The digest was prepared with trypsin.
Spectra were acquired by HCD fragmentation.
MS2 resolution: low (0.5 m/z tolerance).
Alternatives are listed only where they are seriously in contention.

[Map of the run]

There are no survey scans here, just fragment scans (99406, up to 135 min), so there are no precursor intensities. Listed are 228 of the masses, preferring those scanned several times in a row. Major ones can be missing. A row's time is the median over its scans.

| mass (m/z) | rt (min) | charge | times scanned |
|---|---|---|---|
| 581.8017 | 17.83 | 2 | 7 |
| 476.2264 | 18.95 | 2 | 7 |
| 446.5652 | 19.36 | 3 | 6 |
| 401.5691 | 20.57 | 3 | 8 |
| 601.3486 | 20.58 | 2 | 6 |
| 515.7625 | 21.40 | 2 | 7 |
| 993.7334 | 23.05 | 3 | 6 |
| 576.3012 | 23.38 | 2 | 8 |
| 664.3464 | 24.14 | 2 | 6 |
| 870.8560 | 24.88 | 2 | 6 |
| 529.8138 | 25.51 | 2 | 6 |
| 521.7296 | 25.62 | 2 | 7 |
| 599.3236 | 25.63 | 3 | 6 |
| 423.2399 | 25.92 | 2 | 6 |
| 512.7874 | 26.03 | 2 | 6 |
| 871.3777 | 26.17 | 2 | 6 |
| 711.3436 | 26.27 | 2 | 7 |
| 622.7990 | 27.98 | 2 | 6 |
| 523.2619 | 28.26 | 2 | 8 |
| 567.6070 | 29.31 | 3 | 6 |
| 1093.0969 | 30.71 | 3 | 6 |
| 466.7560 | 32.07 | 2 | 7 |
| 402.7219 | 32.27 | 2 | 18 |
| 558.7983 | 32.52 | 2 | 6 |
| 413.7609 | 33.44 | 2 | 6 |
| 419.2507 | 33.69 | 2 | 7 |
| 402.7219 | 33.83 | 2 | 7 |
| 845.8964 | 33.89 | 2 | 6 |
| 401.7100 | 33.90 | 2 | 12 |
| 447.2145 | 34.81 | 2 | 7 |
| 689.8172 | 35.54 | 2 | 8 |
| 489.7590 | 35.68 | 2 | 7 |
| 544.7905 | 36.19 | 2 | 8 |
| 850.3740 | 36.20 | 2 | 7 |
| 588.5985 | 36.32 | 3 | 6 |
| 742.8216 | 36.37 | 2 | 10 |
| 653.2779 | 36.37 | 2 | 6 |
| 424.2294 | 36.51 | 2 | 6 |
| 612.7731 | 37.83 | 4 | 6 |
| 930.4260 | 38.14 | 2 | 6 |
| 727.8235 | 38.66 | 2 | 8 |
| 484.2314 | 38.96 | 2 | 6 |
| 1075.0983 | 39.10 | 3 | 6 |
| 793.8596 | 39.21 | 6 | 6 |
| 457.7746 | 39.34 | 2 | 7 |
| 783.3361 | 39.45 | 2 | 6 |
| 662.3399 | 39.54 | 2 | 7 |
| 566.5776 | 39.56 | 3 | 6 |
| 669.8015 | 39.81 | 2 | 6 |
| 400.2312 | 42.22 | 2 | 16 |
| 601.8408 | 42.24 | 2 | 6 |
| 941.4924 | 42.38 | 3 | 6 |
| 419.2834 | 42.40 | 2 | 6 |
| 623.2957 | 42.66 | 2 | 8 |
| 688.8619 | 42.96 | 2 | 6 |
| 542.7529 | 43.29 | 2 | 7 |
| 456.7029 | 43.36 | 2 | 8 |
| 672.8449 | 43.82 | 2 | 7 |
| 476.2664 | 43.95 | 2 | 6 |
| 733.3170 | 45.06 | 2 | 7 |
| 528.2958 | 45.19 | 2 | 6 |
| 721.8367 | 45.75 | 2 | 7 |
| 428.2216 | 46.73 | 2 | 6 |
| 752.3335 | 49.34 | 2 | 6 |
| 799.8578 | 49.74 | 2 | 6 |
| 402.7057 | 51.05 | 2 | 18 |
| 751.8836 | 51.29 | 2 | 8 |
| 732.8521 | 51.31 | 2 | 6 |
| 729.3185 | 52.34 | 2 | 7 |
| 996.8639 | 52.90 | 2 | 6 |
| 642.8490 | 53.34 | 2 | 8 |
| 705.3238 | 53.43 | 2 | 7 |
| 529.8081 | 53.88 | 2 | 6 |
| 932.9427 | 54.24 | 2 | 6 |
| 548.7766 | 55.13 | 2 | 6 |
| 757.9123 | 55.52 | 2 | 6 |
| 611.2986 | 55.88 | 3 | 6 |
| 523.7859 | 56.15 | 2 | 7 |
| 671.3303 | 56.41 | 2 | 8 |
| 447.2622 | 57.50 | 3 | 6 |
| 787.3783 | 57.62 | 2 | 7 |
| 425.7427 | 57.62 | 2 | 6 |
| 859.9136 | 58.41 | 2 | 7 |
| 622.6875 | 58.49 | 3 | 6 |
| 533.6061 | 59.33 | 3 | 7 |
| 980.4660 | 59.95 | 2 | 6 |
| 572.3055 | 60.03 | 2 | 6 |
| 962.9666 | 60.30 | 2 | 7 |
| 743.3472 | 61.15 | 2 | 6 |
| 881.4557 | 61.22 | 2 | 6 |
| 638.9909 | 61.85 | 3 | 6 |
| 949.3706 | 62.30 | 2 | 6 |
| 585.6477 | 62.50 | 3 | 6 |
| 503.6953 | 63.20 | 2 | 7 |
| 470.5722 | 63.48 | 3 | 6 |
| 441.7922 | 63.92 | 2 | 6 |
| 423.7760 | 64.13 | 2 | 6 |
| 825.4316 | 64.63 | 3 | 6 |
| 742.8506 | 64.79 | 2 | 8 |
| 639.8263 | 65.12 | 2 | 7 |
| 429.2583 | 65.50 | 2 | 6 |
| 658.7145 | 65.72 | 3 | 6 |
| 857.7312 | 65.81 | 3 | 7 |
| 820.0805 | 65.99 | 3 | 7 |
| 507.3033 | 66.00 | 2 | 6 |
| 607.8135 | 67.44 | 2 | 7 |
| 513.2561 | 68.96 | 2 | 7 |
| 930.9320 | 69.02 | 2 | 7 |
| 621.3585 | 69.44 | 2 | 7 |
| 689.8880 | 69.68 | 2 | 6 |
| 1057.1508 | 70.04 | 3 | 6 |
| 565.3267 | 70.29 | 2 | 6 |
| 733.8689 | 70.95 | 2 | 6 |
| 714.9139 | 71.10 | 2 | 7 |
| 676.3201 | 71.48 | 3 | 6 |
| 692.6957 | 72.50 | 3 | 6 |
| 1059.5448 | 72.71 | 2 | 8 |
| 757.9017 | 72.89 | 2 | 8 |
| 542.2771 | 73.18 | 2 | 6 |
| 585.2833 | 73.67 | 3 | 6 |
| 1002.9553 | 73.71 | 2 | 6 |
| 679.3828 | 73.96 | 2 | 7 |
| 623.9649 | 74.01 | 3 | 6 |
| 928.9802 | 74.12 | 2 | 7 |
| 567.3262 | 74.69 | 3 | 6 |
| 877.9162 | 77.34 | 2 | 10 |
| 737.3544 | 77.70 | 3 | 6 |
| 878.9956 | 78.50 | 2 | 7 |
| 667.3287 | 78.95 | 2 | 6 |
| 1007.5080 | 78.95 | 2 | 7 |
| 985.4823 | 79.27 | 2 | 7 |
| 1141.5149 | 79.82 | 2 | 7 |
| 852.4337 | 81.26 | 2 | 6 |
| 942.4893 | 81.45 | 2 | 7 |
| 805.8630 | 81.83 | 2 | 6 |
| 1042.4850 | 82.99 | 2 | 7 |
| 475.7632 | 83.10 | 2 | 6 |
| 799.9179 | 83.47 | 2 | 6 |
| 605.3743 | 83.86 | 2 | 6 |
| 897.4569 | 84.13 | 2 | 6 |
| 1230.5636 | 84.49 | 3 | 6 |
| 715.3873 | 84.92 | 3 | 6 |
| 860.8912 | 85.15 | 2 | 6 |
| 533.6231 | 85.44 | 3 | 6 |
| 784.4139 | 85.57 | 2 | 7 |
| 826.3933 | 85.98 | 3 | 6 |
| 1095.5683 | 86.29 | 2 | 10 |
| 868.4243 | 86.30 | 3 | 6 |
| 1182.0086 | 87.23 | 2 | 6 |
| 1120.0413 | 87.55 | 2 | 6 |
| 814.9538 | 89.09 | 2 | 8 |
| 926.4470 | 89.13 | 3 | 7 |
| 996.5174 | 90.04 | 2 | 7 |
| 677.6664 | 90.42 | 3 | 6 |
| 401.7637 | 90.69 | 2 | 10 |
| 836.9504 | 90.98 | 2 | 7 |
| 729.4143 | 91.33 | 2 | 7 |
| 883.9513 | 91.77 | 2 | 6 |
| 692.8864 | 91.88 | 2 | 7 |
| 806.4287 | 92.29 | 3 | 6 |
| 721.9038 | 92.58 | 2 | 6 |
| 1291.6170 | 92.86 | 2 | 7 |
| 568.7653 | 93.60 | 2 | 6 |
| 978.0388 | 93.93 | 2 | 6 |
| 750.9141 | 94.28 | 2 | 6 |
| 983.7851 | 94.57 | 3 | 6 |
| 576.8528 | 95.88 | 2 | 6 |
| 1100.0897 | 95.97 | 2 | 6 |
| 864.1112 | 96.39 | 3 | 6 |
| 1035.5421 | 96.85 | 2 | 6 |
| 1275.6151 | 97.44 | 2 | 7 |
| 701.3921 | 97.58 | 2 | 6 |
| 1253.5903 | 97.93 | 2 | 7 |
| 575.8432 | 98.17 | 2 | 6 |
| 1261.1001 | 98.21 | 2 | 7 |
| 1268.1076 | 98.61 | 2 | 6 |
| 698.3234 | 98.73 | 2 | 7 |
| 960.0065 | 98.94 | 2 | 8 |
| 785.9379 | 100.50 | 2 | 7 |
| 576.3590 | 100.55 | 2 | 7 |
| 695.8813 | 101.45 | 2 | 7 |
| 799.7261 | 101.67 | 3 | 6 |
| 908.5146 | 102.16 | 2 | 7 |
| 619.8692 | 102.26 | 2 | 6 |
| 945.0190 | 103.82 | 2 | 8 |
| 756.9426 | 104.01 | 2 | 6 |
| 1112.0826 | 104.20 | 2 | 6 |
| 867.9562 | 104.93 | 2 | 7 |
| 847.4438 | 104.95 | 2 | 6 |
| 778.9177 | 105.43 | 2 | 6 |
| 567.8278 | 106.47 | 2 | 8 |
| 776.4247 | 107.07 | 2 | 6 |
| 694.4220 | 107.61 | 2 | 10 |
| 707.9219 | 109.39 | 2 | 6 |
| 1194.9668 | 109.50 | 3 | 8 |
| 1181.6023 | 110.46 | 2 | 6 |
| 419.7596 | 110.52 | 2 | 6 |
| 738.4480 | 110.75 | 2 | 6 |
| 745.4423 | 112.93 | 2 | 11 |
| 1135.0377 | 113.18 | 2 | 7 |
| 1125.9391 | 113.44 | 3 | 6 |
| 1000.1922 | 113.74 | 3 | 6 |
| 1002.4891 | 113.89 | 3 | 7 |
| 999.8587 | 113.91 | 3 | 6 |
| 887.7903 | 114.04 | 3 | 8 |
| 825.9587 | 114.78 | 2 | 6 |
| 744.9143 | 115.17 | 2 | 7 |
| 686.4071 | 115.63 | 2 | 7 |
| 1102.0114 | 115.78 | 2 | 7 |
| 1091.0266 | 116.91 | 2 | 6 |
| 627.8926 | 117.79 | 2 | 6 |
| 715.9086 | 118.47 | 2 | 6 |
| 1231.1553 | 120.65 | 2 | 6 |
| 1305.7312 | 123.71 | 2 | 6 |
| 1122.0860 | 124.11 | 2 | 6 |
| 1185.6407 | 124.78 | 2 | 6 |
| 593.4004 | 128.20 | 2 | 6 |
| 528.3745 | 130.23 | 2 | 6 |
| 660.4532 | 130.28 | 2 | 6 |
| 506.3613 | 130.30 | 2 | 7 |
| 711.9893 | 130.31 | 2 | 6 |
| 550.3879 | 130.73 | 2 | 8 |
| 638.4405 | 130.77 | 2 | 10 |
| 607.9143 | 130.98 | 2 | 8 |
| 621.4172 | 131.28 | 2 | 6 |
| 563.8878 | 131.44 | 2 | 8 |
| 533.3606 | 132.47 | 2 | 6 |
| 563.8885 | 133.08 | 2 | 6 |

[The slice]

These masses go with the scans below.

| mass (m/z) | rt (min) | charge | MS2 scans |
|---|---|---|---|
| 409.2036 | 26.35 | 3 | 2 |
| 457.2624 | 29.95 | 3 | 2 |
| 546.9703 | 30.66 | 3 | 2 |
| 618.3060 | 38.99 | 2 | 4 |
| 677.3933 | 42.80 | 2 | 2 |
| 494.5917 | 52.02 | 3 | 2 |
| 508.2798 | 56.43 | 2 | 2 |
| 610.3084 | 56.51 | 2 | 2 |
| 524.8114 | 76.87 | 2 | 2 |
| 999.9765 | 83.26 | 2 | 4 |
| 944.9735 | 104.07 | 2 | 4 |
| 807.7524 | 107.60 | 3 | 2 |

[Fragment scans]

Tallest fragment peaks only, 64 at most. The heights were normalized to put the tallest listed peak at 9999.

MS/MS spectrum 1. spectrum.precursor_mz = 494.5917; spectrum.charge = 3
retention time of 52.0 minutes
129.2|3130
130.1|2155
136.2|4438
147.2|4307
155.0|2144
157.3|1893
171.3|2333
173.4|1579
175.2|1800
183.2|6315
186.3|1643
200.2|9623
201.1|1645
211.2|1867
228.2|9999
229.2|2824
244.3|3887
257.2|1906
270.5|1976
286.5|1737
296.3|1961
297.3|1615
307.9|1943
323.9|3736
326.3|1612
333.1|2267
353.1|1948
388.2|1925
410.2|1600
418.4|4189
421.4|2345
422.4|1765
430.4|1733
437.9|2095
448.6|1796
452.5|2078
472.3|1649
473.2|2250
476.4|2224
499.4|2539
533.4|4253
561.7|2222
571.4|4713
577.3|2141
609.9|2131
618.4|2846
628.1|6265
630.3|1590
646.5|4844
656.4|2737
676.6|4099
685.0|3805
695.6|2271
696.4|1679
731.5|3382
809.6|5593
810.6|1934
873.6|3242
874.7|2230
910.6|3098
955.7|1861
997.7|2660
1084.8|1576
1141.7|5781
Ranked matches:
1. LNLGSSTYLDRDK (very high, 99%)
Identified fragments:
129.2|3130 = y1-H2O
130.1|2155 = n/a
136.2|4438 = imm(Y)
147.2|4307 = y1
155.0|2144 = n/a
157.3|1893 = n/a
171.3|2333 = n/a
173.4|1579 = n/a
175.2|1800 = n/a
183.2|6315 = n/a
186.3|1643 = n/a
200.2|9623 = n/a
201.1|1645 = n/a
211.2|1867 = n/a
228.2|9999 = b2
229.2|2824 = n/a
244.3|3887 = y2-H2O
257.2|1906 = n/a
270.5|1976 = n/a
286.5|1737 = n/a
296.3|1961 = n/a
297.3|1615 = n/a
307.9|1943 = n/a
323.9|3736 = y5^2
326.3|1612 = n/a
333.1|2267 = n/a
353.1|1948 = n/a
388.2|1925 = n/a
410.2|1600 = n/a
418.4|4189 = y3
421.4|2345 = n/a
422.4|1765 = n/a
430.4|1733 = n/a
437.9|2095 = n/a
448.6|1796 = n/a
452.5|2078 = n/a
472.3|1649 = n/a
473.2|2250 = n/a
476.4|2224 = n/a
499.4|2539 = y8^2
533.4|4253 = y4
561.7|2222 = n/a
571.4|4713 = y10^2
577.3|2141 = n/a
609.9|2131 = n/a
618.4|2846 = n/a
628.1|6265 = y11^2
630.3|1590 = n/a
646.5|4844 = y5
656.4|2737 = n/a
676.6|4099 = n/a
685.0|3805 = y12^2
695.6|2271 = n/a
696.4|1679 = n/a
731.5|3382 = n/a
809.6|5593 = y6
810.6|1934 = y6 isotope
873.6|3242 = n/a
874.7|2230 = n/a
910.6|3098 = y7
955.7|1861 = n/a
997.7|2660 = y8
1084.8|1576 = y9
1141.7|5781 = y10

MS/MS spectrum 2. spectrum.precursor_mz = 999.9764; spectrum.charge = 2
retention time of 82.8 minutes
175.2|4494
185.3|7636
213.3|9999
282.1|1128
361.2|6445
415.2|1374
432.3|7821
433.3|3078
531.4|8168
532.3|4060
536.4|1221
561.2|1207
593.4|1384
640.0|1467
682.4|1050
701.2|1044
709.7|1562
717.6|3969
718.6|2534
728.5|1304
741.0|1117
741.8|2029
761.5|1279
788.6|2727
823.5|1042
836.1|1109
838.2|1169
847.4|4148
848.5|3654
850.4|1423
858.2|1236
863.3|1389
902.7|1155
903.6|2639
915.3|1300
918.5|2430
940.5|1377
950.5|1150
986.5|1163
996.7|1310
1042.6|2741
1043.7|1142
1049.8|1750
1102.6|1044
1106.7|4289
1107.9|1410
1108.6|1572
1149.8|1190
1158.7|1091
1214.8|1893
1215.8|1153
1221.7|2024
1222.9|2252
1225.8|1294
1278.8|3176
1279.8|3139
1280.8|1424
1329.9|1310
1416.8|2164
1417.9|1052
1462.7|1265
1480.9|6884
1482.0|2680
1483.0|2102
Ranked matches: no peptide assigned

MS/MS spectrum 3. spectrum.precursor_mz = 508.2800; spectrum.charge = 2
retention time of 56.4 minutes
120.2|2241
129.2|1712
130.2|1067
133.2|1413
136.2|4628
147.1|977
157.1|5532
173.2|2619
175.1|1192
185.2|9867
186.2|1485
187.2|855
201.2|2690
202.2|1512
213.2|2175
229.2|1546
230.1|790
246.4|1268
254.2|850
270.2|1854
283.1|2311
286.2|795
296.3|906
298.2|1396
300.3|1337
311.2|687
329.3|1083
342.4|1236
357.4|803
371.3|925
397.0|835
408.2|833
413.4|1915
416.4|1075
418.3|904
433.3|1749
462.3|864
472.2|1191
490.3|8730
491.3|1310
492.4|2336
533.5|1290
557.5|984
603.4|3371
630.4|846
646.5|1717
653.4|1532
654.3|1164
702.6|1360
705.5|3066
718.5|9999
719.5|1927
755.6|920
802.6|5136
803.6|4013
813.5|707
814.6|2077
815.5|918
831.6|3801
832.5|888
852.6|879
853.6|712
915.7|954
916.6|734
Ranked matches:
1. ALIDLGGGGSR (very high, 99%)
Identified fragments:
120.2|2241 = n/a
129.2|1712 = n/a
130.2|1067 = n/a
133.2|1413 = n/a
136.2|4628 = n/a
147.1|977 = n/a
157.1|5532 = a2
173.2|2619 = n/a
175.1|1192 = y1
185.2|9867 = b2
186.2|1485 = n/a
187.2|855 = n/a
201.2|2690 = n/a
202.2|1512 = n/a
213.2|2175 = n/a
229.2|1546 = n/a
230.1|790 = n/a
246.4|1268 = n/a
254.2|850 = n/a
270.2|1854 = n/a
283.1|2311 = n/a
286.2|795 = n/a
296.3|906 = n/a
298.2|1396 = b3
300.3|1337 = n/a
311.2|687 = n/a
329.3|1083 = n/a
342.4|1236 = n/a
357.4|803 = n/a
371.3|925 = n/a
397.0|835 = n/a
408.2|833 = n/a
413.4|1915 = b4
416.4|1075 = y9^2 or y5-NH3
418.3|904 = n/a
433.3|1749 = y5
462.3|864 = n/a
472.2|1191 = n/a
490.3|8730 = y6
491.3|1310 = y6 isotope
492.4|2336 = n/a
533.5|1290 = n/a
557.5|984 = n/a
603.4|3371 = y7
630.4|846 = n/a
646.5|1717 = n/a
653.4|1532 = n/a
654.3|1164 = n/a
702.6|1360 = n/a
705.5|3066 = n/a
718.5|9999 = y8
719.5|1927 = y8 isotope
755.6|920 = n/a
802.6|5136 = n/a
803.6|4013 = n/a
813.5|707 = y9-H2O
814.6|2077 = n/a
815.5|918 = n/a
831.6|3801 = y9
832.5|888 = y9 isotope
852.6|879 = n/a
853.6|712 = n/a
915.7|954 = n/a
916.6|734 = n/a

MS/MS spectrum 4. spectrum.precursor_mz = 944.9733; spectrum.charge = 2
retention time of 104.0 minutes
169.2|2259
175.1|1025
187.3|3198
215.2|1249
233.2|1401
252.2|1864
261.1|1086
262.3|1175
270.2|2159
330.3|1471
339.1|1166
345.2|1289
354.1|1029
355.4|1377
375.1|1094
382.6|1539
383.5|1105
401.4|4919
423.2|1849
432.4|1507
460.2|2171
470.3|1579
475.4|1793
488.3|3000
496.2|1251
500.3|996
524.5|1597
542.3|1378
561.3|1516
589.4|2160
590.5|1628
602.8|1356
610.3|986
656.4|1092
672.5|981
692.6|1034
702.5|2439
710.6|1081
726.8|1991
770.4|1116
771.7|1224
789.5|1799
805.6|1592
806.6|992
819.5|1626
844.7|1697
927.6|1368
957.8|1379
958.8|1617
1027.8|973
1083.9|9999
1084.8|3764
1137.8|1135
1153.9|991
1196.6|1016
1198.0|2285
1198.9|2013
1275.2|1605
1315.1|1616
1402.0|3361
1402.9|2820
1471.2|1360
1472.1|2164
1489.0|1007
Ranked matches:
1. GSDDIGFNPGNILNTLNK (very high, 99%)
Identified fragments:
169.2|2259 = n/a
175.1|1025 = n/a
187.3|3198 = n/a
215.2|1249 = n/a
233.2|1401 = n/a
252.2|1864 = n/a
261.1|1086 = y2
262.3|1175 = n/a
270.2|2159 = n/a
330.3|1471 = n/a
339.1|1166 = n/a
345.2|1289 = n/a
354.1|1029 = n/a
355.4|1377 = n/a
375.1|1094 = b4
382.6|1539 = n/a
383.5|1105 = n/a
401.4|4919 = n/a
423.2|1849 = n/a
432.4|1507 = n/a
460.2|2171 = n/a
470.3|1579 = b5-H2O
475.4|1793 = y4
488.3|3000 = b5
496.2|1251 = n/a
500.3|996 = n/a
524.5|1597 = n/a
542.3|1378 = n/a
561.3|1516 = n/a
589.4|2160 = y5
590.5|1628 = n/a
602.8|1356 = n/a
610.3|986 = n/a
656.4|1092 = n/a
672.5|981 = n/a
692.6|1034 = b7 or y13-H2O^2
702.5|2439 = y6
710.6|1081 = n/a
726.8|1991 = n/a
770.4|1116 = n/a
771.7|1224 = n/a
789.5|1799 = b8-NH3
805.6|1592 = n/a
806.6|992 = n/a
819.5|1626 = n/a
844.7|1697 = n/a
927.6|1368 = n/a
957.8|1379 = n/a
958.8|1617 = n/a
1027.8|973 = n/a
1083.9|9999 = y10
1084.8|3764 = y10 isotope
1137.8|1135 = n/a
1153.9|991 = n/a
1196.6|1016 = n/a
1198.0|2285 = y11
1198.9|2013 = y11 isotope
1275.2|1605 = n/a
1315.1|1616 = n/a
1402.0|3361 = y13
1402.9|2820 = y13 isotope
1471.2|1360 = n/a
1472.1|2164 = n/a
1489.0|1007 = n/a

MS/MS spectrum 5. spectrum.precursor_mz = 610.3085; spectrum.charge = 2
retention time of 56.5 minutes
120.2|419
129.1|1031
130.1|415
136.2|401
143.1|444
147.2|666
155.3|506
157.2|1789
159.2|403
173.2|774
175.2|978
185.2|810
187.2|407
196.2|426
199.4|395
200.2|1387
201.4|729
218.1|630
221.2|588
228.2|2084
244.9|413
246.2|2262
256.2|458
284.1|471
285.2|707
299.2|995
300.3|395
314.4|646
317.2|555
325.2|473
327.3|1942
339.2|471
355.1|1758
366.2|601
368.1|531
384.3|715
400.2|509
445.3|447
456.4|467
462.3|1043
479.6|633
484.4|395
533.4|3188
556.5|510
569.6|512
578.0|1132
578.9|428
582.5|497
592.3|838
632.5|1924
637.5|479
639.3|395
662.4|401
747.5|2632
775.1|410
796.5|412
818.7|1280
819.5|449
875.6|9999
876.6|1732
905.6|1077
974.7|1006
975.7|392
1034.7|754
Ranked matches:
1. SGTVGADVAGMVR (very high, 99%)
Identified fragments:
120.2|419 = n/a
129.1|1031 = n/a
130.1|415 = n/a
136.2|401 = n/a
143.1|444 = n/a
147.2|666 = n/a
155.3|506 = n/a
157.2|1789 = y1-H2O
159.2|403 = n/a
173.2|774 = n/a
175.2|978 = y1
185.2|810 = n/a
187.2|407 = n/a
196.2|426 = n/a
199.4|395 = n/a
200.2|1387 = n/a
201.4|729 = n/a
218.1|630 = a3
221.2|588 = n/a
228.2|2084 = b3-H2O
244.9|413 = n/a
246.2|2262 = b3
256.2|458 = y2-H2O
284.1|471 = n/a
285.2|707 = n/a
299.2|995 = n/a
300.3|395 = n/a
314.4|646 = n/a
317.2|555 = n/a
325.2|473 = n/a
327.3|1942 = b4-H2O
339.2|471 = n/a
355.1|1758 = n/a
366.2|601 = n/a
368.1|531 = n/a
384.3|715 = b5-H2O
400.2|509 = n/a
445.3|447 = n/a
456.4|467 = n/a
462.3|1043 = y4
479.6|633 = n/a
484.4|395 = n/a
533.4|3188 = y5
556.5|510 = n/a
569.6|512 = n/a
578.0|1132 = n/a
578.9|428 = n/a
582.5|497 = n/a
592.3|838 = n/a
632.5|1924 = y6
637.5|479 = n/a
639.3|395 = n/a
662.4|401 = n/a
747.5|2632 = y7
775.1|410 = n/a
796.5|412 = n/a
818.7|1280 = y8
819.5|449 = y8 isotope
875.6|9999 = y9
876.6|1732 = y9 isotope
905.6|1077 = n/a
974.7|1006 = y10
975.7|392 = y10 isotope
1034.7|754 = n/a

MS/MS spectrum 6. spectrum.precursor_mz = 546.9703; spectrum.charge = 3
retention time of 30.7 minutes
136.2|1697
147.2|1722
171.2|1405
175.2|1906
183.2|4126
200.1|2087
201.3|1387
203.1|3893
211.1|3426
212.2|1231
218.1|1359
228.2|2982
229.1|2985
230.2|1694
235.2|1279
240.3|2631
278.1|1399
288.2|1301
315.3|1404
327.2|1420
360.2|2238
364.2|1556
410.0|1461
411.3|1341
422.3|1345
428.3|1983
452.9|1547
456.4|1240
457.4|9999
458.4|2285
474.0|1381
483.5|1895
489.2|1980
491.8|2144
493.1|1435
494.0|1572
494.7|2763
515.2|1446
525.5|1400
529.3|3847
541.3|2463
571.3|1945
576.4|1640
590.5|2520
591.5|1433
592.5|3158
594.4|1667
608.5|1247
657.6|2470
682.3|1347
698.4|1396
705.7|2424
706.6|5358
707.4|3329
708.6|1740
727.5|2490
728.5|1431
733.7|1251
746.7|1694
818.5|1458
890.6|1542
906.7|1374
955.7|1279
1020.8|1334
Ranked matches:
1. KVVEYNAQLHPAAAK (very high, 99%)
Identified fragments:
136.2|1697 = imm(Y)
147.2|1722 = y1
171.2|1405 = n/a
175.2|1906 = n/a
183.2|4126 = n/a
200.1|2087 = a2 or y2-H2O
201.3|1387 = n/a
203.1|3893 = n/a
211.1|3426 = b2-NH3
212.2|1231 = n/a
218.1|1359 = y2
228.2|2982 = b2
229.1|2985 = n/a
230.2|1694 = n/a
235.2|1279 = n/a
240.3|2631 = n/a
278.1|1399 = n/a
288.2|1301 = n/a
315.3|1404 = n/a
327.2|1420 = b3
360.2|2238 = y4
364.2|1556 = n/a
410.0|1461 = n/a
411.3|1341 = n/a
422.3|1345 = n/a
428.3|1983 = n/a
452.9|1547 = n/a
456.4|1240 = b4
457.4|9999 = y5
458.4|2285 = y5 isotope
474.0|1381 = n/a
483.5|1895 = n/a
489.2|1980 = n/a
491.8|2144 = n/a
493.1|1435 = n/a
494.0|1572 = n/a
494.7|2763 = n/a
515.2|1446 = n/a
525.5|1400 = n/a
529.3|3847 = n/a
541.3|2463 = prec-H2O^3
571.3|1945 = n/a
576.4|1640 = y6-H2O
590.5|2520 = n/a
591.5|1433 = n/a
592.5|3158 = y11^2
594.4|1667 = y6
608.5|1247 = n/a
657.6|2470 = n/a
682.3|1347 = n/a
698.4|1396 = n/a
705.7|2424 = n/a
706.6|5358 = y13^2
707.4|3329 = n/a
708.6|1740 = n/a
727.5|2490 = n/a
728.5|1431 = n/a
733.7|1251 = n/a
746.7|1694 = n/a
818.5|1458 = n/a
890.6|1542 = n/a
906.7|1374 = y9
955.7|1279 = n/a
1020.8|1334 = n/a

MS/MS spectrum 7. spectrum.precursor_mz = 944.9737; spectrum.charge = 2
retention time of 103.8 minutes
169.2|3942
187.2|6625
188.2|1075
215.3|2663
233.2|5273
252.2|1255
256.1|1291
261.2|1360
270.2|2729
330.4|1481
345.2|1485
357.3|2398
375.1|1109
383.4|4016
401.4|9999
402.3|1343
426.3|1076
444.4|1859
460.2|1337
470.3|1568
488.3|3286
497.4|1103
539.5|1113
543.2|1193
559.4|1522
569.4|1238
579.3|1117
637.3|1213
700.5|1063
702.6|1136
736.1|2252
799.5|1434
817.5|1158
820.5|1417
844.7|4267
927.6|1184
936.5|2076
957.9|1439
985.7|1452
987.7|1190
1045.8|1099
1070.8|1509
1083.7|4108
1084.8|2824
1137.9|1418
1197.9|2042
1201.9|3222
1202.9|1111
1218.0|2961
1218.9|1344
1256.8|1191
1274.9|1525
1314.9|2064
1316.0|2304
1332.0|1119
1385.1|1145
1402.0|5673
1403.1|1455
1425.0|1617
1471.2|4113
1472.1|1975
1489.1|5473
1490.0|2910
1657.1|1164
Same precursor as scan 4 and at about the same time. The peaks in common include scan 4's b4, b5, y2, y6, y10, y11 and y13.
Ranked matches:
1. GSDDIGFNPGNILNTLNK (high, 90%)
Identified fragments:
169.2|3942 = n/a
187.2|6625 = n/a
188.2|1075 = n/a
215.3|2663 = n/a
233.2|5273 = n/a
252.2|1255 = n/a
256.1|1291 = n/a
261.2|1360 = y2
270.2|2729 = n/a
330.4|1481 = n/a
345.2|1485 = n/a
357.3|2398 = b4-H2O or y3-NH3
375.1|1109 = b4
383.4|4016 = n/a
401.4|9999 = n/a
402.3|1343 = n/a
426.3|1076 = n/a
444.4|1859 = n/a
460.2|1337 = n/a
470.3|1568 = b5-H2O
488.3|3286 = b5
497.4|1103 = n/a
539.5|1113 = n/a
543.2|1193 = n/a
559.4|1522 = n/a
569.4|1238 = n/a
579.3|1117 = n/a
637.3|1213 = n/a
700.5|1063 = n/a
702.6|1136 = y6
736.1|2252 = n/a
799.5|1434 = n/a
817.5|1158 = n/a
820.5|1417 = n/a
844.7|4267 = n/a
927.6|1184 = n/a
936.5|2076 = n/a
957.9|1439 = n/a
985.7|1452 = n/a
987.7|1190 = n/a
1045.8|1099 = n/a
1070.8|1509 = n/a
1083.7|4108 = y10
1084.8|2824 = y10 isotope
1137.9|1418 = n/a
1197.9|2042 = y11
1201.9|3222 = n/a
1202.9|1111 = n/a
1218.0|2961 = n/a
1218.9|1344 = n/a
1256.8|1191 = n/a
1274.9|1525 = n/a
1314.9|2064 = n/a
1316.0|2304 = n/a
1332.0|1119 = n/a
1385.1|1145 = n/a
1402.0|5673 = y13
1403.1|1455 = y13 isotope
1425.0|1617 = n/a
1471.2|4113 = n/a
1472.1|1975 = n/a
1489.1|5473 = n/a
1490.0|2910 = n/a
1657.1|1164 = n/a

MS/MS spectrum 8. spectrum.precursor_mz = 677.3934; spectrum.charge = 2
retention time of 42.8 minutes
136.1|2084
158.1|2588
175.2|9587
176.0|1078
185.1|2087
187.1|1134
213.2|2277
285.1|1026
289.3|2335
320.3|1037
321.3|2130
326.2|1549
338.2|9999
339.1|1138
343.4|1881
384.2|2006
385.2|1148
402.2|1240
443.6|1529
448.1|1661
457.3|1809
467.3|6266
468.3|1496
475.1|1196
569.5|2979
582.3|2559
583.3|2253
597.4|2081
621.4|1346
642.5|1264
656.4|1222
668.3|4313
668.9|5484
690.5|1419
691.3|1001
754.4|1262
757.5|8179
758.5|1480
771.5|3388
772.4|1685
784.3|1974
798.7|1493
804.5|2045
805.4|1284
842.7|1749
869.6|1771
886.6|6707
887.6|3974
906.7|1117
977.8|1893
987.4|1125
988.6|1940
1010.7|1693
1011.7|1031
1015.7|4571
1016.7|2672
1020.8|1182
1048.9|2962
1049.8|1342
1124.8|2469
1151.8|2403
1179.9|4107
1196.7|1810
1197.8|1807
Ranked matches:
1. LVNNRPIVAAMR (very high, 99%)
Identified fragments:
136.1|2084 = n/a
158.1|2588 = y1-NH3
175.2|9587 = y1
176.0|1078 = n/a
185.1|2087 = n/a
187.1|1134 = n/a
213.2|2277 = b2
285.1|1026 = n/a
289.3|2335 = n/a
320.3|1037 = n/a
321.3|2130 = n/a
326.2|1549 = n/a
338.2|9999 = n/a
339.1|1138 = n/a
343.4|1881 = n/a
384.2|2006 = n/a
385.2|1148 = n/a
402.2|1240 = n/a
443.6|1529 = n/a
448.1|1661 = n/a
457.3|1809 = n/a
467.3|6266 = n/a
468.3|1496 = n/a
475.1|1196 = n/a
569.5|2979 = a5
582.3|2559 = n/a
583.3|2253 = n/a
597.4|2081 = b5
621.4|1346 = n/a
642.5|1264 = n/a
656.4|1222 = n/a
668.3|4313 = prec-H2O^2
668.9|5484 = n/a
690.5|1419 = n/a
691.3|1001 = n/a
754.4|1262 = n/a
757.5|8179 = y7
758.5|1480 = y7 isotope
771.5|3388 = n/a
772.4|1685 = n/a
784.3|1974 = n/a
798.7|1493 = n/a
804.5|2045 = n/a
805.4|1284 = n/a
842.7|1749 = n/a
869.6|1771 = n/a
886.6|6707 = n/a
887.6|3974 = n/a
906.7|1117 = b8
977.8|1893 = b9
987.4|1125 = n/a
988.6|1940 = n/a
1010.7|1693 = n/a
1011.7|1031 = n/a
1015.7|4571 = n/a
1016.7|2672 = n/a
1020.8|1182 = n/a
1048.9|2962 = n/a
1049.8|1342 = n/a
1124.8|2469 = n/a
1151.8|2403 = n/a
1179.9|4107 = b11
1196.7|1810 = n/a
1197.8|1807 = n/a

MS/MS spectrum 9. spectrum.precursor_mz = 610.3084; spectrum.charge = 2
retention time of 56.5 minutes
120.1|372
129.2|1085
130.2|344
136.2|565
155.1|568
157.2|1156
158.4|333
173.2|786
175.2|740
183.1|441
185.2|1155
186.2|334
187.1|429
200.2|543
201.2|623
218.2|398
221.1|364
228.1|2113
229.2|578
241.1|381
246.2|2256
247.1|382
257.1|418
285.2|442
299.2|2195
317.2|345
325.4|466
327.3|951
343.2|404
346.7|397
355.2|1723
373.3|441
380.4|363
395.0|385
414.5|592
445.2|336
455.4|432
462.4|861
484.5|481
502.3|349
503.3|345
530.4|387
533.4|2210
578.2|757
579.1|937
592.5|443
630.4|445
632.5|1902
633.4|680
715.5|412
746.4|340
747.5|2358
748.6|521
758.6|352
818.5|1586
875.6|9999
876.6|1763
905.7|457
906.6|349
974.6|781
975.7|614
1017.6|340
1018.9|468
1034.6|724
Same precursor as scan 5 and at about the same time. Recurring here: that scan's y1, y4, y5, y6, y7, y8, y9 and y10.
Ranked matches:
1. SGTVGADVAGMVR (very high, 99%)
Identified fragments:
120.1|372 = n/a
129.2|1085 = n/a
130.2|344 = n/a
136.2|565 = n/a
155.1|568 = n/a
157.2|1156 = y1-H2O
158.4|333 = n/a
173.2|786 = n/a
175.2|740 = y1
183.1|441 = n/a
185.2|1155 = n/a
186.2|334 = n/a
187.1|429 = n/a
200.2|543 = n/a
201.2|623 = n/a
218.2|398 = a3
221.1|364 = n/a
228.1|2113 = b3-H2O
229.2|578 = n/a
241.1|381 = n/a
246.2|2256 = b3
247.1|382 = n/a
257.1|418 = n/a
285.2|442 = n/a
299.2|2195 = n/a
317.2|345 = n/a
325.4|466 = n/a
327.3|951 = b4-H2O
343.2|404 = n/a
346.7|397 = n/a
355.2|1723 = n/a
373.3|441 = n/a
380.4|363 = n/a
395.0|385 = n/a
414.5|592 = n/a
445.2|336 = n/a
455.4|432 = b6-H2O
462.4|861 = y4
484.5|481 = n/a
502.3|349 = n/a
503.3|345 = n/a
530.4|387 = n/a
533.4|2210 = y5
578.2|757 = n/a
579.1|937 = n/a
592.5|443 = n/a
630.4|445 = n/a
632.5|1902 = y6
633.4|680 = y6 isotope
715.5|412 = n/a
746.4|340 = n/a
747.5|2358 = y7
748.6|521 = y7 isotope
758.6|352 = b9
818.5|1586 = y8
875.6|9999 = y9
876.6|1763 = y9 isotope
905.7|457 = n/a
906.6|349 = n/a
974.6|781 = y10
975.7|614 = y10 isotope
1017.6|340 = n/a
1018.9|468 = n/a
1034.6|724 = n/a

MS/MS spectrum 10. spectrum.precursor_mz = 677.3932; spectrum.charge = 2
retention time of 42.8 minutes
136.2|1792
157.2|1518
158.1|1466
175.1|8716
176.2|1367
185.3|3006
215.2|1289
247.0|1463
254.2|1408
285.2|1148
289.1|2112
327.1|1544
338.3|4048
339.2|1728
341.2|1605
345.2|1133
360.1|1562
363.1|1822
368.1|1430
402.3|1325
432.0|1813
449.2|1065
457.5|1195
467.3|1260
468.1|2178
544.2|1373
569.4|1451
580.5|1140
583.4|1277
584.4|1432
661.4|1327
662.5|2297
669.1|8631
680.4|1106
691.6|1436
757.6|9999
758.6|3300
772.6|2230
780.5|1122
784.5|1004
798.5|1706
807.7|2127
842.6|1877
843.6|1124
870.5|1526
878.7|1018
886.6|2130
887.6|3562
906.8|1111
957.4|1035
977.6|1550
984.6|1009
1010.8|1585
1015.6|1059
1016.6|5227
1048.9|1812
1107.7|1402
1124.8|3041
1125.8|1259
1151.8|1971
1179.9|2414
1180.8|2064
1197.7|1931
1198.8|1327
Same precursor as scan 8 and at about the same time. Shared peaks include that scan's b8, b9, b11, y1 and y7.
Ranked matches:
1. LVNNRPIVAAMR (very high, 99%)
Identified fragments:
136.2|1792 = n/a
157.2|1518 = y1-H2O
158.1|1466 = n/a
175.1|8716 = y1
176.2|1367 = n/a
185.3|3006 = a2
215.2|1289 = n/a
247.0|1463 = n/a
254.2|1408 = n/a
285.2|1148 = n/a
289.1|2112 = n/a
327.1|1544 = n/a
338.3|4048 = n/a
339.2|1728 = n/a
341.2|1605 = n/a
345.2|1133 = n/a
360.1|1562 = n/a
363.1|1822 = n/a
368.1|1430 = n/a
402.3|1325 = n/a
432.0|1813 = n/a
449.2|1065 = n/a
457.5|1195 = y8^2
467.3|1260 = n/a
468.1|2178 = n/a
544.2|1373 = n/a
569.4|1451 = a5
580.5|1140 = b5-NH3
583.4|1277 = n/a
584.4|1432 = n/a
661.4|1327 = n/a
662.5|2297 = n/a
669.1|8631 = n/a
680.4|1106 = n/a
691.6|1436 = n/a
757.6|9999 = y7
758.6|3300 = y7 isotope
772.6|2230 = n/a
780.5|1122 = n/a
784.5|1004 = n/a
798.5|1706 = n/a
807.7|2127 = b7
842.6|1877 = n/a
843.6|1124 = n/a
870.5|1526 = n/a
878.7|1018 = n/a
886.6|2130 = n/a
887.6|3562 = n/a
906.8|1111 = b8
957.4|1035 = n/a
977.6|1550 = b9
984.6|1009 = n/a
1010.8|1585 = n/a
1015.6|1059 = n/a
1016.6|5227 = n/a
1048.9|1812 = b10
1107.7|1402 = n/a
1124.8|3041 = n/a
1125.8|1259 = n/a
1151.8|1971 = n/a
1179.9|2414 = b11
1180.8|2064 = b11 isotope
1197.7|1931 = n/a
1198.8|1327 = n/a

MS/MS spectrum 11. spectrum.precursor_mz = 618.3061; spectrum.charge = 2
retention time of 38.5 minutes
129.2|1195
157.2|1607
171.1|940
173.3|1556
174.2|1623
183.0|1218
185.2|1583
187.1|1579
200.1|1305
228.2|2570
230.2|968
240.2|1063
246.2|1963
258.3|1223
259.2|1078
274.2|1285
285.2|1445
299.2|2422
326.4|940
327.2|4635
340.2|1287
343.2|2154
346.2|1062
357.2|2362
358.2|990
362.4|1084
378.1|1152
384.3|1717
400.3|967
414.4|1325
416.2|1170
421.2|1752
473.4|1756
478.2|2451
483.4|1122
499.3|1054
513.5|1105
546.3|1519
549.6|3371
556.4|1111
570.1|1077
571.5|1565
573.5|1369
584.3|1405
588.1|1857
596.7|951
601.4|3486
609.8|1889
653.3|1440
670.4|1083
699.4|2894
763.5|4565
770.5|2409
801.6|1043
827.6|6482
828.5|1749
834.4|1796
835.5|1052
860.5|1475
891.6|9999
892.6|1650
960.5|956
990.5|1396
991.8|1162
Compared with scan 5, the neutral mass is about 16.00 Da heavier. Recurring here: scan 5's b3. Moved by the same mass: scan 5's y4 to 478.2, y5 to 549.6, y7 to 763.5, y8 to 834.4, y9 to 891.6.
Ranked matches:
1. SGTVGADVAGM[Oxidation]VR (very high, 99%)
Identified fragments:
129.2|1195 = n/a
157.2|1607 = y1-H2O
171.1|940 = n/a
173.3|1556 = n/a
174.2|1623 = n/a
183.0|1218 = n/a
185.2|1583 = n/a
187.1|1579 = n/a
200.1|1305 = n/a
228.2|2570 = b3-H2O
230.2|968 = n/a
240.2|1063 = n/a
246.2|1963 = b3
258.3|1223 = n/a
259.2|1078 = n/a
274.2|1285 = y2
285.2|1445 = n/a
299.2|2422 = n/a
326.4|940 = n/a
327.2|4635 = b4-H2O
340.2|1287 = n/a
343.2|2154 = n/a
346.2|1062 = n/a
357.2|2362 = n/a
358.2|990 = n/a
362.4|1084 = n/a
378.1|1152 = n/a
384.3|1717 = b5-H2O
400.3|967 = n/a
414.4|1325 = n/a
416.2|1170 = n/a
421.2|1752 = y3
473.4|1756 = b6
478.2|2451 = y4
483.4|1122 = n/a
499.3|1054 = n/a
513.5|1105 = n/a
546.3|1519 = y11^2
549.6|3371 = y5
556.4|1111 = n/a
570.1|1077 = n/a
571.5|1565 = n/a
573.5|1369 = n/a
584.3|1405 = n/a
588.1|1857 = n/a
596.7|951 = n/a
601.4|3486 = n/a
609.8|1889 = n/a
653.3|1440 = n/a
670.4|1083 = n/a
699.4|2894 = n/a
763.5|4565 = y7
770.5|2409 = n/a
801.6|1043 = n/a
827.6|6482 = n/a
828.5|1749 = n/a
834.4|1796 = y8
835.5|1052 = y8 isotope
860.5|1475 = n/a
891.6|9999 = y9
892.6|1650 = y9 isotope
960.5|956 = n/a
990.5|1396 = y10
991.8|1162 = n/a

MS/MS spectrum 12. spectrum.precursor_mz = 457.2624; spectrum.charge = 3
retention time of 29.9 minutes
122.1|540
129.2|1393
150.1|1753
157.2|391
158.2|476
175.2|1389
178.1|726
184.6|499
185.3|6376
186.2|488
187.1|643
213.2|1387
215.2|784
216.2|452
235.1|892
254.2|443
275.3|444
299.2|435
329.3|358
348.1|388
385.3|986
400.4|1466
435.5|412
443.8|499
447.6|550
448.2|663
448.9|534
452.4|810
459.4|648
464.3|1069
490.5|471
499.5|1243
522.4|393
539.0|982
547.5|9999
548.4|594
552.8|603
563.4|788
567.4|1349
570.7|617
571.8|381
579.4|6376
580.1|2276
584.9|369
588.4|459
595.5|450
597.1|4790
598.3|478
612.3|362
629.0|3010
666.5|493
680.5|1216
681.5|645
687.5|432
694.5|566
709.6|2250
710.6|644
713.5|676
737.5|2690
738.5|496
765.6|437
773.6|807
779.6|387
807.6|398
Against scan 8, the neutral mass is about 15.99 Da heavier. Recurring here: scan 8's b2 and y1. Moved by the same mass: scan 8's y7 to 773.6.
Ranked matches:
1. LVNNRPIVAAM[Oxidation]R (very high, 99%)
Identified fragments:
122.1|540 = n/a
129.2|1393 = n/a
150.1|1753 = n/a
157.2|391 = y1-H2O
158.2|476 = y1-NH3
175.2|1389 = y1
178.1|726 = n/a
184.6|499 = n/a
185.3|6376 = a2
186.2|488 = n/a
187.1|643 = n/a
213.2|1387 = b2
215.2|784 = n/a
216.2|452 = n/a
235.1|892 = n/a
254.2|443 = n/a
275.3|444 = n/a
299.2|435 = n/a
329.3|358 = n/a
348.1|388 = n/a
385.3|986 = n/a
400.4|1466 = n/a
435.5|412 = n/a
443.8|499 = n/a
447.6|550 = n/a
448.2|663 = n/a
448.9|534 = n/a
452.4|810 = n/a
459.4|648 = n/a
464.3|1069 = y4
490.5|471 = n/a
499.5|1243 = n/a
522.4|393 = y9^2
539.0|982 = n/a
547.5|9999 = n/a
548.4|594 = n/a
552.8|603 = n/a
563.4|788 = y5
567.4|1349 = n/a
570.7|617 = n/a
571.8|381 = n/a
579.4|6376 = y10^2
580.1|2276 = n/a
584.9|369 = n/a
588.4|459 = n/a
595.5|450 = n/a
597.1|4790 = n/a
598.3|478 = n/a
612.3|362 = n/a
629.0|3010 = y11^2
666.5|493 = n/a
680.5|1216 = n/a
681.5|645 = n/a
687.5|432 = n/a
694.5|566 = b6
709.6|2250 = n/a
710.6|644 = n/a
713.5|676 = n/a
737.5|2690 = n/a
738.5|496 = n/a
765.6|437 = n/a
773.6|807 = y7
779.6|387 = n/a
807.6|398 = b7

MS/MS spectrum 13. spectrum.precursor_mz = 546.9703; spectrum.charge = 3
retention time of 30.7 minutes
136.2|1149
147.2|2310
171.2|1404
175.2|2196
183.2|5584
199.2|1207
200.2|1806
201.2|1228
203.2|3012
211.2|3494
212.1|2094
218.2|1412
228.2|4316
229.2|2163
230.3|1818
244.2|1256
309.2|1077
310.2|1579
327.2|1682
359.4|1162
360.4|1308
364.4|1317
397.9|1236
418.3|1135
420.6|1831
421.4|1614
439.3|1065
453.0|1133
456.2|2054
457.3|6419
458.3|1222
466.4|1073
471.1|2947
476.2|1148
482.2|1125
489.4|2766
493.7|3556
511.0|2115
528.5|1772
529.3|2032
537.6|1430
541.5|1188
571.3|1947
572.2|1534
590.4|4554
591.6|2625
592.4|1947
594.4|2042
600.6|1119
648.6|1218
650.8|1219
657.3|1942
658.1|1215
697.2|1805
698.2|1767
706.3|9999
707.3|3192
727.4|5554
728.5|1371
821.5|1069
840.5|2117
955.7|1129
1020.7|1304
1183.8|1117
Same precursor as scan 6 and at about the same time. Shared peaks include that scan's b2, b3, y1, y2, y4, y5, y6 and y13^2.
Ranked matches:
1. KVVEYNAQLHPAAAK (very high, 98%)
Identified fragments:
136.2|1149 = imm(Y)
147.2|2310 = y1
171.2|1404 = n/a
175.2|2196 = n/a
183.2|5584 = n/a
199.2|1207 = n/a
200.2|1806 = a2
201.2|1228 = n/a
203.2|3012 = n/a
211.2|3494 = b2-NH3
212.1|2094 = n/a
218.2|1412 = y2
228.2|4316 = b2
229.2|2163 = n/a
230.3|1818 = n/a
244.2|1256 = n/a
309.2|1077 = n/a
310.2|1579 = b3-NH3 or b5^2
327.2|1682 = b3
359.4|1162 = n/a
360.4|1308 = y4
364.4|1317 = n/a
397.9|1236 = n/a
418.3|1135 = y8^2
420.6|1831 = n/a
421.4|1614 = n/a
439.3|1065 = b4-NH3 or y5-H2O
453.0|1133 = n/a
456.2|2054 = n/a
457.3|6419 = y5
458.3|1222 = y5 isotope
466.4|1073 = n/a
471.1|2947 = n/a
476.2|1148 = n/a
482.2|1125 = n/a
489.4|2766 = n/a
493.7|3556 = n/a
511.0|2115 = y10^2
528.5|1772 = n/a
529.3|2032 = n/a
537.6|1430 = n/a
541.5|1188 = n/a
571.3|1947 = n/a
572.2|1534 = n/a
590.4|4554 = n/a
591.6|2625 = n/a
592.4|1947 = n/a
594.4|2042 = y6
600.6|1119 = n/a
648.6|1218 = n/a
650.8|1219 = n/a
657.3|1942 = n/a
658.1|1215 = n/a
697.2|1805 = n/a
698.2|1767 = n/a
706.3|9999 = y13^2
707.3|3192 = n/a
727.4|5554 = n/a
728.5|1371 = n/a
821.5|1069 = n/a
840.5|2117 = n/a
955.7|1129 = n/a
1020.7|1304 = y10
1183.8|1117 = y11

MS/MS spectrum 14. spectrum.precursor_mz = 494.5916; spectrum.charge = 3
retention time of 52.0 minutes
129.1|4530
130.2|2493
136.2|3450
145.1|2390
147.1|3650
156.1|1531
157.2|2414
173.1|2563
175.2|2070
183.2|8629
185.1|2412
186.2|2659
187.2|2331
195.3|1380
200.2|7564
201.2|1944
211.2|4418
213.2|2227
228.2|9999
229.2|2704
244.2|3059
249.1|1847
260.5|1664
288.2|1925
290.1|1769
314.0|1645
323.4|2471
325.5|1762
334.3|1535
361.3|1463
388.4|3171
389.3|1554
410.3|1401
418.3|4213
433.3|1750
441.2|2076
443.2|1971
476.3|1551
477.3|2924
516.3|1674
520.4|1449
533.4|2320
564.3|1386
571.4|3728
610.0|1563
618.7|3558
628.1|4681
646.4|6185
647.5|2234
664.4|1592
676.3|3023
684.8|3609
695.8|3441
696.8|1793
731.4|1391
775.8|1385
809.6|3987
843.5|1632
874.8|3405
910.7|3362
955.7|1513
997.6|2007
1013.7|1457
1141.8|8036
The same precursor as scan 1 and at about the same time. Recurring here: scan 1's y5, y6, y7, y8, y10, y10^2, y11^2 and y12^2.
Ranked matches:
1. LNLGSSTYLDRDK (very high, 99%)
Identified fragments:
129.1|4530 = y1-H2O
130.2|2493 = n/a
136.2|3450 = imm(Y)
145.1|2390 = n/a
147.1|3650 = y1
156.1|1531 = n/a
157.2|2414 = n/a
173.1|2563 = n/a
175.2|2070 = n/a
183.2|8629 = n/a
185.1|2412 = n/a
186.2|2659 = n/a
187.2|2331 = n/a
195.3|1380 = n/a
200.2|7564 = a2
201.2|1944 = n/a
211.2|4418 = b2-NH3
213.2|2227 = n/a
228.2|9999 = b2
229.2|2704 = n/a
244.2|3059 = n/a
249.1|1847 = n/a
260.5|1664 = n/a
288.2|1925 = n/a
290.1|1769 = n/a
314.0|1645 = n/a
323.4|2471 = n/a
325.5|1762 = n/a
334.3|1535 = n/a
361.3|1463 = n/a
388.4|3171 = n/a
389.3|1554 = n/a
410.3|1401 = n/a
418.3|4213 = y3
433.3|1750 = n/a
441.2|2076 = n/a
443.2|1971 = n/a
476.3|1551 = n/a
477.3|2924 = n/a
516.3|1674 = y4-NH3
520.4|1449 = n/a
533.4|2320 = y4
564.3|1386 = n/a
571.4|3728 = y10^2
610.0|1563 = n/a
618.7|3558 = n/a
628.1|4681 = y11^2
646.4|6185 = y5
647.5|2234 = y5 isotope
664.4|1592 = n/a
676.3|3023 = n/a
684.8|3609 = y12^2
695.8|3441 = n/a
696.8|1793 = n/a
731.4|1391 = n/a
775.8|1385 = n/a
809.6|3987 = y6
843.5|1632 = n/a
874.8|3405 = n/a
910.7|3362 = y7
955.7|1513 = n/a
997.6|2007 = y8
1013.7|1457 = n/a
1141.8|8036 = y10

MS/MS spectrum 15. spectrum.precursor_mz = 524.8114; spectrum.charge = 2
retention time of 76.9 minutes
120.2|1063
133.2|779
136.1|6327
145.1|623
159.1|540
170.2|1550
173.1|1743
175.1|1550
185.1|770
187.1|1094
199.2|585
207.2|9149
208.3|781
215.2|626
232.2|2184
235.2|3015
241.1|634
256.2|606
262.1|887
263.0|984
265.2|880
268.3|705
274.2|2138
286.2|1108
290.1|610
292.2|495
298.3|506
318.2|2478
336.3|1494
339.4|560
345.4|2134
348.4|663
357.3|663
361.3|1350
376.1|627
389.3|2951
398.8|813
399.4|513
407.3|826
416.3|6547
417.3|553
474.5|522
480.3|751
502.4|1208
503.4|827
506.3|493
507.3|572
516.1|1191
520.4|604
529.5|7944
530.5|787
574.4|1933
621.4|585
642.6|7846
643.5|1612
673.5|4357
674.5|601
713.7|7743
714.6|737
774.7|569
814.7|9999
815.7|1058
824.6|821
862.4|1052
Ranked matches:
1. AYTALLALGR (very high, 99%)
Identified fragments:
120.2|1063 = n/a
133.2|779 = n/a
136.1|6327 = imm(Y)
145.1|623 = n/a
159.1|540 = n/a
170.2|1550 = n/a
173.1|1743 = n/a
175.1|1550 = y1
185.1|770 = n/a
187.1|1094 = n/a
199.2|585 = n/a
207.2|9149 = a2
208.3|781 = n/a
215.2|626 = y2-NH3
232.2|2184 = y2
235.2|3015 = b2
241.1|634 = n/a
256.2|606 = n/a
262.1|887 = n/a
263.0|984 = n/a
265.2|880 = y5^2
268.3|705 = n/a
274.2|2138 = n/a
286.2|1108 = n/a
290.1|610 = n/a
292.2|495 = n/a
298.3|506 = n/a
318.2|2478 = b3-H2O
336.3|1494 = b3
339.4|560 = n/a
345.4|2134 = y3
348.4|663 = n/a
357.3|663 = n/a
361.3|1350 = n/a
376.1|627 = n/a
389.3|2951 = b4-H2O
398.8|813 = n/a
399.4|513 = n/a
407.3|826 = b4
416.3|6547 = y4
417.3|553 = y4 isotope
474.5|522 = n/a
480.3|751 = n/a
502.4|1208 = b5-H2O
503.4|827 = n/a
506.3|493 = n/a
507.3|572 = n/a
516.1|1191 = prec-H2O^2
520.4|604 = b5
529.5|7944 = y5
530.5|787 = y5 isotope
574.4|1933 = n/a
621.4|585 = n/a
642.6|7846 = y6
643.5|1612 = y6 isotope
673.5|4357 = n/a
674.5|601 = n/a
713.7|7743 = y7
714.6|737 = y7 isotope
774.7|569 = n/a
814.7|9999 = y8
815.7|1058 = y8 isotope
824.6|821 = n/a
862.4|1052 = n/a

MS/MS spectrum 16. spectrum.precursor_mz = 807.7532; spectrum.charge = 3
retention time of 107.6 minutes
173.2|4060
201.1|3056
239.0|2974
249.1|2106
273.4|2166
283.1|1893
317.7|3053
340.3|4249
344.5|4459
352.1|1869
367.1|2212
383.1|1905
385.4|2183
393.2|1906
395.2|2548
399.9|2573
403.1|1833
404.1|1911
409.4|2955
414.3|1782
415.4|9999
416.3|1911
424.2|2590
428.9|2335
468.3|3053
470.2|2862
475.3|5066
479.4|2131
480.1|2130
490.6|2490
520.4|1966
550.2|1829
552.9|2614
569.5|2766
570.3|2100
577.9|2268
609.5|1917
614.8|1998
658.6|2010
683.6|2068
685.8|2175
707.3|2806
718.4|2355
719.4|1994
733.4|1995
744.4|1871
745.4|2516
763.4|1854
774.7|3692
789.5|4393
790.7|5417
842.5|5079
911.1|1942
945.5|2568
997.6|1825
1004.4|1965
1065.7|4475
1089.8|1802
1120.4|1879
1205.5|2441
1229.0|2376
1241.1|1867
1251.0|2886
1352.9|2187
Ranked matches: no confident match

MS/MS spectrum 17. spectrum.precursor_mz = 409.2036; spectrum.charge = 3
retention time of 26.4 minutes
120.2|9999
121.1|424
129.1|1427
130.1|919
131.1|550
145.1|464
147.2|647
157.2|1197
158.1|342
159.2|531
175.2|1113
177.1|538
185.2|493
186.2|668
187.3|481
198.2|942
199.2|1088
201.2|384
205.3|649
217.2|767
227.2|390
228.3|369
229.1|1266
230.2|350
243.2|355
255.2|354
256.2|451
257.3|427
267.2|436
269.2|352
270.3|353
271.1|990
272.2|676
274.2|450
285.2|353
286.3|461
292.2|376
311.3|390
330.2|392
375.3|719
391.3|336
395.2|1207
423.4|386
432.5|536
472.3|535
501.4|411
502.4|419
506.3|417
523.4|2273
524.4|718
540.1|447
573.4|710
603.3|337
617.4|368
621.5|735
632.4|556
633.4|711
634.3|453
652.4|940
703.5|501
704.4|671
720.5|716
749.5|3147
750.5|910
Ranked matches:
1. FGSANPEGYRK (very high, 99%)
Identified fragments:
120.2|9999 = imm(F)
121.1|424 = n/a
129.1|1427 = y1-H2O
130.1|919 = n/a
131.1|550 = n/a
145.1|464 = n/a
147.2|647 = y1
157.2|1197 = n/a
158.1|342 = n/a
159.2|531 = n/a
175.2|1113 = n/a
177.1|538 = n/a
185.2|493 = n/a
186.2|668 = n/a
187.3|481 = n/a
198.2|942 = n/a
199.2|1088 = n/a
201.2|384 = n/a
205.3|649 = b2
217.2|767 = n/a
227.2|390 = n/a
228.3|369 = n/a
229.1|1266 = n/a
230.2|350 = n/a
243.2|355 = n/a
255.2|354 = n/a
256.2|451 = n/a
257.3|427 = n/a
267.2|436 = n/a
269.2|352 = n/a
270.3|353 = n/a
271.1|990 = n/a
272.2|676 = n/a
274.2|450 = n/a
285.2|353 = n/a
286.3|461 = n/a
292.2|376 = b3
311.3|390 = n/a
330.2|392 = n/a
375.3|719 = n/a
391.3|336 = n/a
395.2|1207 = n/a
423.4|386 = n/a
432.5|536 = n/a
472.3|535 = n/a
501.4|411 = n/a
502.4|419 = n/a
506.3|417 = n/a
523.4|2273 = y4
524.4|718 = y4 isotope
540.1|447 = n/a
573.4|710 = n/a
603.3|337 = n/a
617.4|368 = n/a
621.5|735 = n/a
632.4|556 = n/a
633.4|711 = n/a
634.3|453 = n/a
652.4|940 = y5
703.5|501 = b7
704.4|671 = n/a
720.5|716 = n/a
749.5|3147 = y6
750.5|910 = y6 isotope

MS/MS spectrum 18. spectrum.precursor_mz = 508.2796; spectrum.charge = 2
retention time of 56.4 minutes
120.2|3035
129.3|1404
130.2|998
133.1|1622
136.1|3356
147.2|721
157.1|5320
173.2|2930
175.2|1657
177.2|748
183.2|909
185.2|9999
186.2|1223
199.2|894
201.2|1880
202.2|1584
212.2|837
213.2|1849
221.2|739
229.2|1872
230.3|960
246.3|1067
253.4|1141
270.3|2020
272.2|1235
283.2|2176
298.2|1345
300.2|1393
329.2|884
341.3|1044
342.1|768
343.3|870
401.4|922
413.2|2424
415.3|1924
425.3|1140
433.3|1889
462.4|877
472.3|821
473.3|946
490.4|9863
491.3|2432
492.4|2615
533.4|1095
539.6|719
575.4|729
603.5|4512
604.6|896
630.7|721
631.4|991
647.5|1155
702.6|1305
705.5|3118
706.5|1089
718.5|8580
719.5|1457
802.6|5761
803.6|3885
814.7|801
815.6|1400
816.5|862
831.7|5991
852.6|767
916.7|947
Same precursor as scan 3 and at about the same time. Recurring here: that scan's b3, b4, y1, y5, y6, y7, y8 and y9.
Ranked matches:
1. ALIDLGGGGSR (very high, 99%)
Identified fragments:
120.2|3035 = n/a
129.3|1404 = n/a
130.2|998 = n/a
133.1|1622 = n/a
136.1|3356 = n/a
147.2|721 = n/a
157.1|5320 = a2 or y1-H2O
173.2|2930 = n/a
175.2|1657 = y1
177.2|748 = n/a
183.2|909 = n/a
185.2|9999 = b2
186.2|1223 = n/a
199.2|894 = n/a
201.2|1880 = n/a
202.2|1584 = n/a
212.2|837 = n/a
213.2|1849 = n/a
221.2|739 = n/a
229.2|1872 = n/a
230.3|960 = n/a
246.3|1067 = n/a
253.4|1141 = n/a
270.3|2020 = a3
272.2|1235 = n/a
283.2|2176 = n/a
298.2|1345 = b3
300.2|1393 = n/a
329.2|884 = n/a
341.3|1044 = n/a
342.1|768 = n/a
343.3|870 = n/a
401.4|922 = n/a
413.2|2424 = b4
415.3|1924 = y5-H2O
425.3|1140 = n/a
433.3|1889 = y5
462.4|877 = n/a
472.3|821 = n/a
473.3|946 = n/a
490.4|9863 = y6
491.3|2432 = y6 isotope
492.4|2615 = n/a
533.4|1095 = n/a
539.6|719 = n/a
575.4|729 = n/a
603.5|4512 = y7
604.6|896 = y7 isotope
630.7|721 = n/a
631.4|991 = n/a
647.5|1155 = n/a
702.6|1305 = n/a
705.5|3118 = n/a
706.5|1089 = n/a
718.5|8580 = y8
719.5|1457 = y8 isotope
802.6|5761 = n/a
803.6|3885 = n/a
814.7|801 = n/a
815.6|1400 = n/a
816.5|862 = n/a
831.7|5991 = y9
852.6|767 = n/a
916.7|947 = n/a

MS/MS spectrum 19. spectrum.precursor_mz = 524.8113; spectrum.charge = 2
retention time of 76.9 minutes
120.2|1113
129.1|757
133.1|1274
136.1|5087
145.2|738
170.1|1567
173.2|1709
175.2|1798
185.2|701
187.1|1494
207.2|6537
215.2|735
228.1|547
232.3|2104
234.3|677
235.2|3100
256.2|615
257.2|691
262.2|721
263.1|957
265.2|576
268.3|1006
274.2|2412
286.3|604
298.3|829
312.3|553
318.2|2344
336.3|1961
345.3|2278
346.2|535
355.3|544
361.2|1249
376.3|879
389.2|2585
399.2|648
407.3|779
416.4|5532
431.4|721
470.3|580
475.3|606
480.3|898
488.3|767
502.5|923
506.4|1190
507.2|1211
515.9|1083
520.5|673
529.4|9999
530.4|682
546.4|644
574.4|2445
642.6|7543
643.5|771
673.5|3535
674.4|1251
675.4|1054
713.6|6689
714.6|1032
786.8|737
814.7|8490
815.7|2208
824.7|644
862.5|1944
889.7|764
The same precursor as scan 15 and at about the same time. Shared peaks include scan 15's y2, y3, y4, y5, y5^2, y6, y7 and y8.
Ranked matches:
1. AYTALLALGR (very high, 99%)
Identified fragments:
120.2|1113 = n/a
129.1|757 = n/a
133.1|1274 = n/a
136.1|5087 = imm(Y)
145.2|738 = n/a
170.1|1567 = n/a
173.2|1709 = n/a
175.2|1798 = y1
185.2|701 = n/a
187.1|1494 = n/a
207.2|6537 = a2
215.2|735 = y2-NH3
228.1|547 = n/a
232.3|2104 = y2
234.3|677 = n/a
235.2|3100 = b2
256.2|615 = n/a
257.2|691 = n/a
262.2|721 = n/a
263.1|957 = n/a
265.2|576 = y5^2
268.3|1006 = n/a
274.2|2412 = n/a
286.3|604 = n/a
298.3|829 = n/a
312.3|553 = n/a
318.2|2344 = b3-H2O
336.3|1961 = b3
345.3|2278 = y3
346.2|535 = n/a
355.3|544 = n/a
361.2|1249 = n/a
376.3|879 = n/a
389.2|2585 = b4-H2O
399.2|648 = n/a
407.3|779 = b4
416.4|5532 = y4
431.4|721 = n/a
470.3|580 = n/a
475.3|606 = n/a
480.3|898 = n/a
488.3|767 = n/a
502.5|923 = b5-H2O
506.4|1190 = n/a
507.2|1211 = n/a
515.9|1083 = prec-H2O^2
520.5|673 = b5
529.4|9999 = y5
530.4|682 = y5 isotope
546.4|644 = n/a
574.4|2445 = n/a
642.6|7543 = y6
643.5|771 = y6 isotope
673.5|3535 = n/a
674.4|1251 = n/a
675.4|1054 = n/a
713.6|6689 = y7
714.6|1032 = y7 isotope
786.8|737 = n/a
814.7|8490 = y8
815.7|2208 = y8 isotope
824.7|644 = n/a
862.5|1944 = n/a
889.7|764 = n/a

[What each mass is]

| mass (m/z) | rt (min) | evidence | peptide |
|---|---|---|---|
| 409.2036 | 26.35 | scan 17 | FGSANPEGYRK |
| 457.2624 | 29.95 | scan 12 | LVNNRPIVAAM[Oxidation]R |
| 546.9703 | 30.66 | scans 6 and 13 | KVVEYNAQLHPAAAK |
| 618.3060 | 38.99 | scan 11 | SGTVGADVAGM[Oxidation]VR |
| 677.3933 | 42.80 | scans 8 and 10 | LVNNRPIVAAMR |
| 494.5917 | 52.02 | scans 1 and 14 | LNLGSSTYLDRDK |
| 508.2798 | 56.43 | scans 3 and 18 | ALIDLGGGGSR |
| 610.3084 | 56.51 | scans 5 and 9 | SGTVGADVAGMVR |
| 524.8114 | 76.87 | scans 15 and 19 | AYTALLALGR |
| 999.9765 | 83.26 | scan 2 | unlabelled |
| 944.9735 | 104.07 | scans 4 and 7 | GSDDIGFNPGNILNTLNK |
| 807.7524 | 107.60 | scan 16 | unlabelled |